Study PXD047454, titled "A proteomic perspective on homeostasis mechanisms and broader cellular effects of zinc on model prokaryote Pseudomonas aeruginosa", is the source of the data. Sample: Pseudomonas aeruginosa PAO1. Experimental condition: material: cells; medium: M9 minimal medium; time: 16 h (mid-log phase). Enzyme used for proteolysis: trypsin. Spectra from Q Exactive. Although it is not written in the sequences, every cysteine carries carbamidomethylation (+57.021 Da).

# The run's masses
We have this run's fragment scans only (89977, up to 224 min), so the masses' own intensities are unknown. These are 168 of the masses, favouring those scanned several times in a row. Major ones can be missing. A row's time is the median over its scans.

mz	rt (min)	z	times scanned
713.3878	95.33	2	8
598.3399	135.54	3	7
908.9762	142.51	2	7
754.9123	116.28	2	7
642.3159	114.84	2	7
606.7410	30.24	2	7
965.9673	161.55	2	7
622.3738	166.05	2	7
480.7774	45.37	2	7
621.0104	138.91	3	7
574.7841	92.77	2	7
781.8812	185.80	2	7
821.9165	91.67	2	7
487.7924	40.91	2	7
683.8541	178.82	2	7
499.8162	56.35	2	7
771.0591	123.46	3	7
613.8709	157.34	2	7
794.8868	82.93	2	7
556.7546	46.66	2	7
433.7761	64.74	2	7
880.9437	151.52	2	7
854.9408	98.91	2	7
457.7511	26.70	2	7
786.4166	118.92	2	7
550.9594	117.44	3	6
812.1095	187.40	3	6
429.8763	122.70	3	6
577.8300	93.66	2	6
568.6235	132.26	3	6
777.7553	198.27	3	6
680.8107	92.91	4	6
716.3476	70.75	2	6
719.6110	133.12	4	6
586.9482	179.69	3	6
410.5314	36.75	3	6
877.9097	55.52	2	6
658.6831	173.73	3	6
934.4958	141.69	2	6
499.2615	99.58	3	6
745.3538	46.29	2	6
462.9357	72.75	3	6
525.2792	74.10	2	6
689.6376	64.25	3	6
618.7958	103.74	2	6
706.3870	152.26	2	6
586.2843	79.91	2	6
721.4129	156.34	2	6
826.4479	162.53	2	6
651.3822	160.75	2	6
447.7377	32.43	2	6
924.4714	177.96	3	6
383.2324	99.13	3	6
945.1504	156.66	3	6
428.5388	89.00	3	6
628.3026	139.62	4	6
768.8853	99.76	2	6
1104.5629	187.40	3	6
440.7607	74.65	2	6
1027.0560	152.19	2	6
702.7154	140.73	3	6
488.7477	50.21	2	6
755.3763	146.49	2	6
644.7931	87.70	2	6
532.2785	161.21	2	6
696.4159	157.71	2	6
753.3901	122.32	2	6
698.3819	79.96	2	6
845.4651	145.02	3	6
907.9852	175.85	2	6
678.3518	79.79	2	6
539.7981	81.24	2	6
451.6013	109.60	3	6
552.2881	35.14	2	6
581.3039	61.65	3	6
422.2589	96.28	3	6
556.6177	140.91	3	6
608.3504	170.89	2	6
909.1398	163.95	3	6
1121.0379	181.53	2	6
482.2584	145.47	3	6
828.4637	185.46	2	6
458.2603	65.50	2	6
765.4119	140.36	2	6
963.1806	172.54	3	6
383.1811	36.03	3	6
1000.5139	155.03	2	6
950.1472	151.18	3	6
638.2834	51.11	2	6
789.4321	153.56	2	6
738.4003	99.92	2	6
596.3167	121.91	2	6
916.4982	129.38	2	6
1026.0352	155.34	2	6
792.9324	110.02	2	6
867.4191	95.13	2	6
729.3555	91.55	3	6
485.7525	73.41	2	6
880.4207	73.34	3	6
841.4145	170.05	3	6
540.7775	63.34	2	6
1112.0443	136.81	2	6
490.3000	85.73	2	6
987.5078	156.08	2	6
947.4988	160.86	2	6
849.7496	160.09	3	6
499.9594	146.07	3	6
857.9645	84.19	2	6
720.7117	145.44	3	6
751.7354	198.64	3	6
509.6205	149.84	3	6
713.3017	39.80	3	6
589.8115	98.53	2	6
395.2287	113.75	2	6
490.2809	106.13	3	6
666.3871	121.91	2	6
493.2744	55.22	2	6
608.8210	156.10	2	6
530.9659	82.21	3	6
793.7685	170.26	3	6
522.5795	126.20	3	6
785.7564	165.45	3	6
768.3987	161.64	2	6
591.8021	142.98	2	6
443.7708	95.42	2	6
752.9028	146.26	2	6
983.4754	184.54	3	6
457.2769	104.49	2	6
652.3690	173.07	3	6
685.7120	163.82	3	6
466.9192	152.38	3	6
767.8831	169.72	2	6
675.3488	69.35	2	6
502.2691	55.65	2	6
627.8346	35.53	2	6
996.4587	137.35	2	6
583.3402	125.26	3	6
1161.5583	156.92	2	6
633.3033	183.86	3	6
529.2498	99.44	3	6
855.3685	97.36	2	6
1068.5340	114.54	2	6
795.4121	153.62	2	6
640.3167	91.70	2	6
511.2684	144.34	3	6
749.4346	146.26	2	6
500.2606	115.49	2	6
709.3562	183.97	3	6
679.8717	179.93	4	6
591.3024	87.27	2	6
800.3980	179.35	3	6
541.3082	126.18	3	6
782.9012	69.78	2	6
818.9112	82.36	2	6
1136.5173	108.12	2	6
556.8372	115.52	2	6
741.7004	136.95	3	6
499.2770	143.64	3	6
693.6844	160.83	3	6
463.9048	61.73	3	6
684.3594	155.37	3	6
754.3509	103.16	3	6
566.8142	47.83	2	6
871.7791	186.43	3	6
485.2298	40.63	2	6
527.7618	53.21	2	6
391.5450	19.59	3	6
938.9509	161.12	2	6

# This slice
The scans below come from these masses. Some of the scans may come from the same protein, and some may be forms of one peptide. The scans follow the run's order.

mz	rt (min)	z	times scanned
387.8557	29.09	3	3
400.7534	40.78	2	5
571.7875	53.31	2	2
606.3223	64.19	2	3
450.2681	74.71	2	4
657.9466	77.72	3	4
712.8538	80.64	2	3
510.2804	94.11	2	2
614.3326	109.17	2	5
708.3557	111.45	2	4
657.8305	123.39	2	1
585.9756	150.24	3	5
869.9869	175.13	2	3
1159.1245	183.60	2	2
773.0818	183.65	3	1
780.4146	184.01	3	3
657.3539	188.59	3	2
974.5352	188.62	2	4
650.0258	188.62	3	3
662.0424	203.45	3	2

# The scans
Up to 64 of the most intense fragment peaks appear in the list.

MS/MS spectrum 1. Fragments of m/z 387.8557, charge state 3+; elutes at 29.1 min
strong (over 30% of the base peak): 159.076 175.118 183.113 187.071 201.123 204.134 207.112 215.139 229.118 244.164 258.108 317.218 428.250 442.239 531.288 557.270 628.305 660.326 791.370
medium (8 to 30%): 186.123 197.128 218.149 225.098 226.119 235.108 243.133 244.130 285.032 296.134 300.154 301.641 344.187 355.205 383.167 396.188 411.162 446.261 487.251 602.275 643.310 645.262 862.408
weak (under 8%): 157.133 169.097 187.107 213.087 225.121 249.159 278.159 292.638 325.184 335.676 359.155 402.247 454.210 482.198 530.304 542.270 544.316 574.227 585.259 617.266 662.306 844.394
Candidate sequences:
* IDAAYADSHAK, 0.99
Identified fragments: y6 at 628.305, y7 at 791.370, y4 at 442.239, y5 at 557.270, b2 at 229.118, a2 at 201.123, int. DAA at 258.108, int. ADSH at 411.162, y3 at 355.205, y8 at 862.408, b3 at 300.154, y7^2 at 396.188, y2 at 218.149, int. SHA at 296.134, y8-18 at 844.394
Another precursor seems to contribute: DKKDDIELGK [z=3] - y2 at 204.134, b2 at 244.130, y3 at 317.218, y4 at 446.261, b4 at 487.251, b5 at 602.275

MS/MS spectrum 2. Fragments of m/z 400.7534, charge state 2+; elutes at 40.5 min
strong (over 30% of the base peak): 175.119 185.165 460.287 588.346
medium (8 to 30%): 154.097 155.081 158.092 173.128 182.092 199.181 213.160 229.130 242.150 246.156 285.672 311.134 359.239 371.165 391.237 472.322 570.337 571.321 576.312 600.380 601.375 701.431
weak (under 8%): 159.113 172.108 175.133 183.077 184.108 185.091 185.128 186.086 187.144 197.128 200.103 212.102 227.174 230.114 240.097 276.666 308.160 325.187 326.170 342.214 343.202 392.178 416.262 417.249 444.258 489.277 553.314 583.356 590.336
Candidate sequences:
* VLQTIAR, 0.99
Identified fragments: y5 at 588.346, a2 at 185.165, y1 at 175.119, y4 at 460.287, y3 at 359.239, y2 at 246.156, y5-17 at 571.321, y6 at 701.431, y5-18 at 570.337, y5-18^2 at 285.672, b2 at 213.160, y2-17 at 229.130, y1-17 at 158.092, int. LQ at 242.150, y3-17 at 342.214, int. QT-18 at 212.102, int. QT at 230.114, int. IA at 185.128

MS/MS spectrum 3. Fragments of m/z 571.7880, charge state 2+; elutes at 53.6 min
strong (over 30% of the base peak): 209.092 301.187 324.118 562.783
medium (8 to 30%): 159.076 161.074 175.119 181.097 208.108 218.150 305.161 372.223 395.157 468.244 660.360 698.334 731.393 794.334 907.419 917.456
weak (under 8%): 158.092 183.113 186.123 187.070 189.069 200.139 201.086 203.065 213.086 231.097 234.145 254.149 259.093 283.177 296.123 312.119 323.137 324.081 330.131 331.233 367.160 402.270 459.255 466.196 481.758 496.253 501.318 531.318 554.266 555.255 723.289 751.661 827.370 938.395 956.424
Candidate sequences:
* QPDAAEEALAK, 0.99
Identified fragments: b3-17 at 324.118, p-18^2 at 562.783, b2-17 at 209.092, y2 at 218.150, y7 at 731.393, b4-17 at 395.157, b8-18 at 794.334, y6 at 660.360, b9-18 at 907.419, b2-18 at 208.108, y9 at 917.456, int. DA-28 at 159.076, y4 at 402.270, y5 at 531.318, int. AEE at 330.131, y3 at 331.233, b7-18 at 723.289, int. DA at 187.070, int. AE at 201.086, int. EE at 259.093, int. EE-28 at 231.097, b3-18 at 323.137, b5-17 at 466.196, int. AEE-18 at 312.119, y2-18 at 200.139, int. PD at 213.086

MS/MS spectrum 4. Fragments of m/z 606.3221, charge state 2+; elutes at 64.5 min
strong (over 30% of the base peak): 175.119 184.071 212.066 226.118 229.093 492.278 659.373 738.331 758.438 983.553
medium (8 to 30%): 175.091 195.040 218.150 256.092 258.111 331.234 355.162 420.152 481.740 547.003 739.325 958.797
Candidate sequences:
* NNPQVDAAALAK, 0.99
Identified fragments: int. PQ at 226.118, y8 at 758.438, y10^2 at 492.278, y7 at 659.373, y10 at 983.553, b2-17 at 212.066, b2 at 229.093, y3 at 331.234, y2 at 218.150, int. DAA at 258.111

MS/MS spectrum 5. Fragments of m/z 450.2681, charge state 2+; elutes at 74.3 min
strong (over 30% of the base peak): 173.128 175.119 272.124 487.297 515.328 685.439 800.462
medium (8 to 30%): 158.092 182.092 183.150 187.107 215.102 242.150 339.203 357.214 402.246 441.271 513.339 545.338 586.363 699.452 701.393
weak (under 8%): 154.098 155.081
Candidate sequences:
* VDGIIINR, 0.99
Identified fragments: y4 at 515.328, y1 at 175.119, y6 at 685.439, y7 at 800.462, b3 at 272.124, y3 at 402.246, b2 at 215.102, a2 at 187.107, y1-17 at 158.092

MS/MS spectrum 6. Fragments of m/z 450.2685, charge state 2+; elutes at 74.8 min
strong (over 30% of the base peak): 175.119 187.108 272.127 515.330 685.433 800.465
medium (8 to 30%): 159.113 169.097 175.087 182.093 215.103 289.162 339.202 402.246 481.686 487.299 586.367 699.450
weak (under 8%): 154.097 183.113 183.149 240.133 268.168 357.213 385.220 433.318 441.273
Same precursor as scan 5. Shared peaks include that scan's b2, b3, y1, y3, y4, y6 and y7.
Candidate sequences:
* VDGIIINR, 0.99
Identified fragments: y4 at 515.330, y6 at 685.433, y1 at 175.119, y7 at 800.465, b3 at 272.127, a2 at 187.108, b2 at 215.103, y3 at 402.246, y2 at 289.162, y3-17 at 385.220

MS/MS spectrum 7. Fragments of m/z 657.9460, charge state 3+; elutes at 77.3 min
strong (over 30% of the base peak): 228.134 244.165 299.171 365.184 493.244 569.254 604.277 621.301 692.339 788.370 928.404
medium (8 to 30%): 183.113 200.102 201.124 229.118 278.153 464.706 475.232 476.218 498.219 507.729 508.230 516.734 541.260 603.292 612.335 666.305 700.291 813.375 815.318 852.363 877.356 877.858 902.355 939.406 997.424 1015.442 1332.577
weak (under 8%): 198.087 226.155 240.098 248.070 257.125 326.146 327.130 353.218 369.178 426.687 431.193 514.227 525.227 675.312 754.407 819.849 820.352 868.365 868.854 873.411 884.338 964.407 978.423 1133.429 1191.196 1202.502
Candidate sequences: no peptide assigned

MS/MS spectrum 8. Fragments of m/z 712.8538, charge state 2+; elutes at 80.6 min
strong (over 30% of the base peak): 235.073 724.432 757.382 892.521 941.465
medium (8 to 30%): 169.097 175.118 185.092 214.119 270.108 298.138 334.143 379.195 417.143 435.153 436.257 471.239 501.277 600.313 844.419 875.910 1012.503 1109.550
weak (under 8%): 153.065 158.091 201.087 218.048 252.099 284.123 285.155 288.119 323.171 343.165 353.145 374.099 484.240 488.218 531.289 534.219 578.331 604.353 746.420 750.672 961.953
Candidate sequences:
* LSDPAPSPEQLDR, 0.99
Identified fragments: y8 at 941.465, y6 at 757.382, y8^2 at 471.239, y1 at 175.118, y10 at 1109.550, y7 at 844.419, y9 at 1012.503, y6^2 at 379.195, b3-18 at 298.138, y4 at 531.289, b5 at 484.240, int. DPA at 284.123, y1-17 at 158.091

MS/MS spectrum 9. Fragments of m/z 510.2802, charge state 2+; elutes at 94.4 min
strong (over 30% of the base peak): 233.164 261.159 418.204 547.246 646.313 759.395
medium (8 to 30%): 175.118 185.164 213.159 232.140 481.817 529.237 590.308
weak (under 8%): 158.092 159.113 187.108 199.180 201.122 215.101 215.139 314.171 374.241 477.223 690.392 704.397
Candidate sequences:
* FILVEGEGR, 0.99
Identified fragments: a2 at 233.164, y7 at 759.395, y6 at 646.313, b2 at 261.159, y5 at 547.246, y4 at 418.204, y1 at 175.118, int. LV-28 at 185.164, y5-18 at 529.237, int. LV at 213.159, y2 at 232.140, b3 at 374.241, y1-17 at 158.092

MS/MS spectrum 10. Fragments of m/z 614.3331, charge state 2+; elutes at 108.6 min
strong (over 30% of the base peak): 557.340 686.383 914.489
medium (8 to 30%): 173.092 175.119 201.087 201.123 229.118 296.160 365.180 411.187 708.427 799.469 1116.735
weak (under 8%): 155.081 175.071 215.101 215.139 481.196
Candidate sequences:
* EALDIEPTLAR, 0.99
Identified fragments: y5 at 557.340, y6 at 686.383, y8 at 914.489, b2 at 201.087, y7 at 799.469, b4-18 at 411.187, a2 at 173.092, y1 at 175.119, int. LD at 229.118, int. LD-28 at 201.123, b3-18 at 296.160, int. TL at 215.139

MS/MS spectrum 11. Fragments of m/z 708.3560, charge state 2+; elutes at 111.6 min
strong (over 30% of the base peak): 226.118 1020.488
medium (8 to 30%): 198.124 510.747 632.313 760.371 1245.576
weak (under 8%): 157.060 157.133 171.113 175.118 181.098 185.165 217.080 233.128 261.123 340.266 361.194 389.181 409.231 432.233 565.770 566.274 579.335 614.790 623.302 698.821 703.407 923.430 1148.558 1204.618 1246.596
Candidate sequences:
* GIPQPYQAEAWR, 0.99
Identified fragments: y8 at 1020.488, int. PQ at 226.118, int. PQ-28 at 198.124, y8^2 at 510.747, y6 at 760.371, y5 at 632.313, y10^2 at 623.302, y9-18^2+i at 566.274, y9-18^2 at 565.770, y7 at 923.430, y1 at 175.118, y3 at 432.233, y10-17^2 at 614.790, int. PY-28 at 233.128, int. PY at 261.123, int. QPY at 389.181, y2 at 361.194, b2 at 171.113

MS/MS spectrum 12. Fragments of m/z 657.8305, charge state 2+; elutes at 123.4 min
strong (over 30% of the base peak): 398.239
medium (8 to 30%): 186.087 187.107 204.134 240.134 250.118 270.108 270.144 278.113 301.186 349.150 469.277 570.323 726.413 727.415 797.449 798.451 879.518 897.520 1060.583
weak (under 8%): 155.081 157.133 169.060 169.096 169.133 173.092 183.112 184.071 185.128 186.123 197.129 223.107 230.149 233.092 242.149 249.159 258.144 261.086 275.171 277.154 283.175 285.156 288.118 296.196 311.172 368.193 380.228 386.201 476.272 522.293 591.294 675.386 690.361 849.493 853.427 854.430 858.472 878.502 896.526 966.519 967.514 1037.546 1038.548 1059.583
Candidate sequences:
* NYALYVDSLEK, 0.99
Identified fragments: a2 at 250.118, b2 at 278.113, b3 at 349.150, y4 at 476.272, y7 at 853.427, y5 at 591.294, y8+i at 967.514, b2-17 at 261.086, y2-18 at 258.144, y8 at 966.519, y9 at 1037.546, y6 at 690.361
Another precursor seems to contribute: ANVTKPVVSYIAGVTAPPGK [z=3] - b2 at 186.087, y2 at 204.134, b3 at 285.156, y3 at 301.186, b4 at 386.201, y4 at 398.239, y5 at 469.277, y6 at 570.323, y8 at 726.413, y9 at 797.449, b10 at 1059.583

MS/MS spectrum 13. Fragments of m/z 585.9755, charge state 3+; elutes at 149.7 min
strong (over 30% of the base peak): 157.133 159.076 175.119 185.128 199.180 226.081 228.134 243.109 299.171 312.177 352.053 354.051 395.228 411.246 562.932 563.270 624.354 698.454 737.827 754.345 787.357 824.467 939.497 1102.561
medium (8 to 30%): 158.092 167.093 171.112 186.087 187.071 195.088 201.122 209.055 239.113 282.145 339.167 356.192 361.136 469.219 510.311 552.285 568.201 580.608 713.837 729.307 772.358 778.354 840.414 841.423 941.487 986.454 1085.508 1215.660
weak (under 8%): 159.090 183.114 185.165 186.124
Candidate sequences:
* NQLNALYDSLNVVHR, 0.99
Identified fragments: y1 at 175.119, y9 at 1102.561, y5 at 624.354, b2 at 243.109, b2-17 at 226.081, y3 at 411.246, y8 at 939.497, y7 at 824.467, y2 at 312.177, int. LNA at 299.171, b3 at 356.192, b3-17 at 339.167, y4 at 510.311, y1-17 at 158.092

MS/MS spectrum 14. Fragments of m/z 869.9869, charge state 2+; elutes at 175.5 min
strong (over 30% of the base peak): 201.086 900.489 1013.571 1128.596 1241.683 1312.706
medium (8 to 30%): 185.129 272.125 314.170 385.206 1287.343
Candidate sequences:
* EALLALDLPVAVASNSR, 0.90
Identified fragments: y9 at 900.489, y11 at 1128.596, y13 at 1312.706, b2 at 201.086, y12 at 1241.683, y10 at 1013.571, b3 at 314.170, int. AL at 185.129

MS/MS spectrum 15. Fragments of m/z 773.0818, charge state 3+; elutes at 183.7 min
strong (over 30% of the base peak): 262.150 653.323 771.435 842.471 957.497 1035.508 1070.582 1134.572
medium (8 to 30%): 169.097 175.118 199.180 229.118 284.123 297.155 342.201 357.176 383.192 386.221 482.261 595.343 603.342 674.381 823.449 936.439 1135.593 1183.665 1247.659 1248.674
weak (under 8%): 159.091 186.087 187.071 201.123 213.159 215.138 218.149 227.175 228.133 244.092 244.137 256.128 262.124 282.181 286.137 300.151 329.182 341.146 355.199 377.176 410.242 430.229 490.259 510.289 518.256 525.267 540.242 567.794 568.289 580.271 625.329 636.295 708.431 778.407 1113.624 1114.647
Candidate sequences:
* IGGEPAQPGEVVLLDAPALLDSR, 0.99
Identified fragments: y7 at 771.435, y9 at 957.497, y2 at 262.150, y8 at 842.471, b7 at 653.323, b11 at 1035.508, b12 at 1134.572, y10 at 1070.582, b10 at 936.439, int. PAQ at 297.155, int. GEP at 284.123, int. PGEV at 383.192, y7^2 at 386.221, int. PA at 169.097, y11 at 1183.665, y6 at 674.381, int. LLD at 342.201, y5 at 603.342, int. EV at 229.118, int. PGEVV at 482.261, int. PGEVVL at 595.343, b4 at 357.176, y1 at 175.118, int. LL-28 at 199.180, b13 at 1247.659, b7-17 at 636.295, int. PAL at 282.181, y4 at 490.259, int. VL at 213.159, a7 at 625.329, b3 at 228.133, y6-17^2 at 329.182, int. EV-28 at 201.123, y3 at 377.176, int. GE at 187.071, int. PAQPGE at 580.271, int. GGE at 244.092, int. LL at 227.175, int. PALLD at 510.289, int. GGEP at 341.146, b6 at 525.267, y2-18 at 244.137, int. GEV at 286.137

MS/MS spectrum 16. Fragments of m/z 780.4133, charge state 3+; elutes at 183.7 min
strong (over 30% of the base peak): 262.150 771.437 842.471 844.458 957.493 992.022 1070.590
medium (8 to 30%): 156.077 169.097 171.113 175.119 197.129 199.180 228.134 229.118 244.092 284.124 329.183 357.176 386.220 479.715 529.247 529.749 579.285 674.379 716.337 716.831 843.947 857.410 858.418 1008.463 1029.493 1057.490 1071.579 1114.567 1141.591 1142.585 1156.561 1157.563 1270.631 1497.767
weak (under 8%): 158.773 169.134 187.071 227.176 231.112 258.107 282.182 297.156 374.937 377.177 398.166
Relative to scan 15, this peptide measures about 21.99 Da heavier. Shared peaks include that scan's y2, y3, y6, y7, y7^2, y8, y9 and y10. Shifted by that mass: scan 15's b11 to 1057.490, b12 to 1156.561.
Candidate sequences:
* IGGEPAQPGEVVLLDAPALLDSR + a sodium ion in place of a proton (+21.982 Da) (site open), 0.90
Identified fragments: y7 at 771.437, y2 at 262.150, y8 at 842.471, y19^2 at 992.022, y9 at 957.493, y10 at 1070.590, int. LL-28 at 199.180, b3 at 228.134, b11 at 1057.490, int. PA at 169.097, b12+i at 1157.563, y16^2 at 843.947, b12 at 1156.561, int. GEP at 284.124, y7^2 at 386.220, b15 at 1497.767, y6 at 674.379, y1 at 175.119, b4 at 357.176, int. GGE at 244.092, y6-17^2 at 329.183, a11 at 1029.493, b2 at 171.113, int. LD at 229.118, y3 at 377.177, int. PAQ at 297.156, int. LL at 227.176, int. GE at 187.071, int. PAL at 282.182

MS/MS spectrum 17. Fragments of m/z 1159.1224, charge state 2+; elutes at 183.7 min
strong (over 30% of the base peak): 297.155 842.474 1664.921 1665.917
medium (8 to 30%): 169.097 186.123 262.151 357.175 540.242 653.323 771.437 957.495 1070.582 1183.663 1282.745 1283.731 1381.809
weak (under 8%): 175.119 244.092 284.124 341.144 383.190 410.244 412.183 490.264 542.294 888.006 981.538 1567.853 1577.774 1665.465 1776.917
The same neutral mass as scan 15, in a different charge state and at about the same time. Shared peaks include that scan's y1, y2, y4, y7, y8, y9, y10 and y11.
Candidate sequences:
* IGGEPAQPGEVVLLDAPALLDSR, 0.99
Identified fragments: y16+i at 1665.917, y16 at 1664.921, int. PAQ at 297.155, y8 at 842.474, y2 at 262.151, b7 at 653.323, y11 at 1183.663, y9 at 957.495, y7 at 771.437, y12 at 1282.745, y13 at 1381.809, y10 at 1070.582, b4 at 357.175, int. PA at 169.097, int. GEP at 284.124, y15 at 1567.853, int. GGE at 244.092, y17-18^2 at 888.006, int. QPGE at 412.183, int. GGEP at 341.144, int. PGEV at 383.190, y4 at 490.264, y1 at 175.119

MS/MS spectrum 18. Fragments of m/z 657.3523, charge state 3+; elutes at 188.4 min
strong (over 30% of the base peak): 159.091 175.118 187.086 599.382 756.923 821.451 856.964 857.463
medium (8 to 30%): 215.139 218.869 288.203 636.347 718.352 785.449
Candidate sequences: no confident match

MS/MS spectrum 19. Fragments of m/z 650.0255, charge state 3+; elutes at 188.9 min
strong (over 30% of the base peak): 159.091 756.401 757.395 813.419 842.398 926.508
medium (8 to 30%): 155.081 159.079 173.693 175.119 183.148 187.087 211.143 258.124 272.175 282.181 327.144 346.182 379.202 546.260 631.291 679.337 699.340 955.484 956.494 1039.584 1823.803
Candidate sequences:
* AWAELQPLLIGPLAEGNR, 0.99
Identified fragments: y8 at 813.419, imm W at 159.091, y7 at 756.401, y9 at 926.508, y3 at 346.182, int. PL-28 at 183.148, y1 at 175.119, int. PL at 211.143, y10 at 1039.584, b2 at 258.124, b6 at 699.340, y5 at 546.260, int. GP at 155.081, int. PLA at 282.181

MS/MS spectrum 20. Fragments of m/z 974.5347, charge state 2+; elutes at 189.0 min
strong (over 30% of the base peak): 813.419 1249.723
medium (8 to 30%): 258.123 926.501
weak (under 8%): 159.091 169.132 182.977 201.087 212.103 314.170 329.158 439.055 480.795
Same neutral mass as scan 19, at another charge and at about the same time. The peaks in common include scan 19's b2, y8 and y9.
Candidate sequences:
* AWAELQPLLIGPLAEGNR, 0.90
Identified fragments: y12 at 1249.723, y8 at 813.419, b2 at 258.123, y9 at 926.501, b3 at 329.158, int. AE at 201.087, imm W at 159.091, int. AEL at 314.170

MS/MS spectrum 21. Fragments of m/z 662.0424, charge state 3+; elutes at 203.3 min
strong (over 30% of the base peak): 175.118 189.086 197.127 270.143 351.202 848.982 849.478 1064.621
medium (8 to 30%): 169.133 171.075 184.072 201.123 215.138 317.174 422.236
Candidate sequences:
* STVPVVEHALTILTTAFGK, 0.90
Identified fragments: b3-18 at 270.143, y10 at 1064.621, b2 at 189.086, int. VP at 197.127, y3 at 351.202, y16^2 at 848.982, b2-18 at 171.075, y4 at 422.236, int. VP-28 at 169.133, int. LT at 215.138, int. TV at 201.123

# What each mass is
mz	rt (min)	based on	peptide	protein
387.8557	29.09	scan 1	IDAAYADSHAK	Imelysin-like domain-containing protein (Q9HW30)
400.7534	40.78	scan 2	VLQTIAR	pslE
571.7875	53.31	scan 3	QPDAAEEALAK	Putative NAD(P)H nitroreductase (Q9HZ32)
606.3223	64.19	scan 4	NNPQVDAAALAK	Imelysin-like domain-containing protein (Q9HW30)
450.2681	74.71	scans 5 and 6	VDGIIINR	pslE
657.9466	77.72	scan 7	not assigned	-
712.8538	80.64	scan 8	LSDPAPSPEQLDR	Putative NAD(P)H nitroreductase (Q9HZ32)
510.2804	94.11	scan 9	FILVEGEGR	Putative NAD(P)H nitroreductase (Q9HZ32)
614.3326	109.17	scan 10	EALDIEPTLAR	pslE
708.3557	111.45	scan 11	GIPQPYQAEAWR	Imelysin-like domain-containing protein (Q9HW30)
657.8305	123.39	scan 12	NYALYVDSLEK	pslE
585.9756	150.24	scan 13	NQLNALYDSLNVVHR	Imelysin-like domain-containing protein (Q9HW30)
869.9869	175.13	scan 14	EALLALDLPVAVASNSR	Probable hydrolase (Q9I5X4)
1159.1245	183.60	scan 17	IGGEPAQPGEVVLLDAPALLDSR	pslE
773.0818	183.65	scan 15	IGGEPAQPGEVVLLDAPALLDSR	pslE
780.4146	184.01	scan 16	IGGEPAQPGEVVLLDAPALLDSR with a sodium ion in place of a proton (+21.982 Da); the site is not settled	pslE
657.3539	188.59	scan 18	not assigned	-
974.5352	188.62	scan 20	AWAELQPLLIGPLAEGNR	Imelysin-like domain-containing protein (Q9HW30)
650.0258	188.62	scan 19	AWAELQPLLIGPLAEGNR	Imelysin-like domain-containing protein (Q9HW30)
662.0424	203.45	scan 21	STVPVVEHALTILTTAFGK	pslE

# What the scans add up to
- Scans 1, 4, 11, 13, 19 and 20: 5 peptides of Imelysin-like domain-containing protein (PA4372, Q9HW30). These scans cover residues 77-94, 118-129, 235-246, 288-298 and 318-332 of its 354 residues.
- Scans 2, 5, 6, 10, 12, 15, 16, 17 and 21: 6 peptides of PslE (pslE, Q9I1N4). These scans cover residues 395-405, 416-426, 573-595, 616-642 and 651-657 of its 662 residues.
- Scans 3, 8 and 9: 3 peptides of Putative NAD(P)H nitroreductase (PA3208, Q9HZ32). These scans cover residues 16-28, 47-55 and 70-80 of its 186 residues.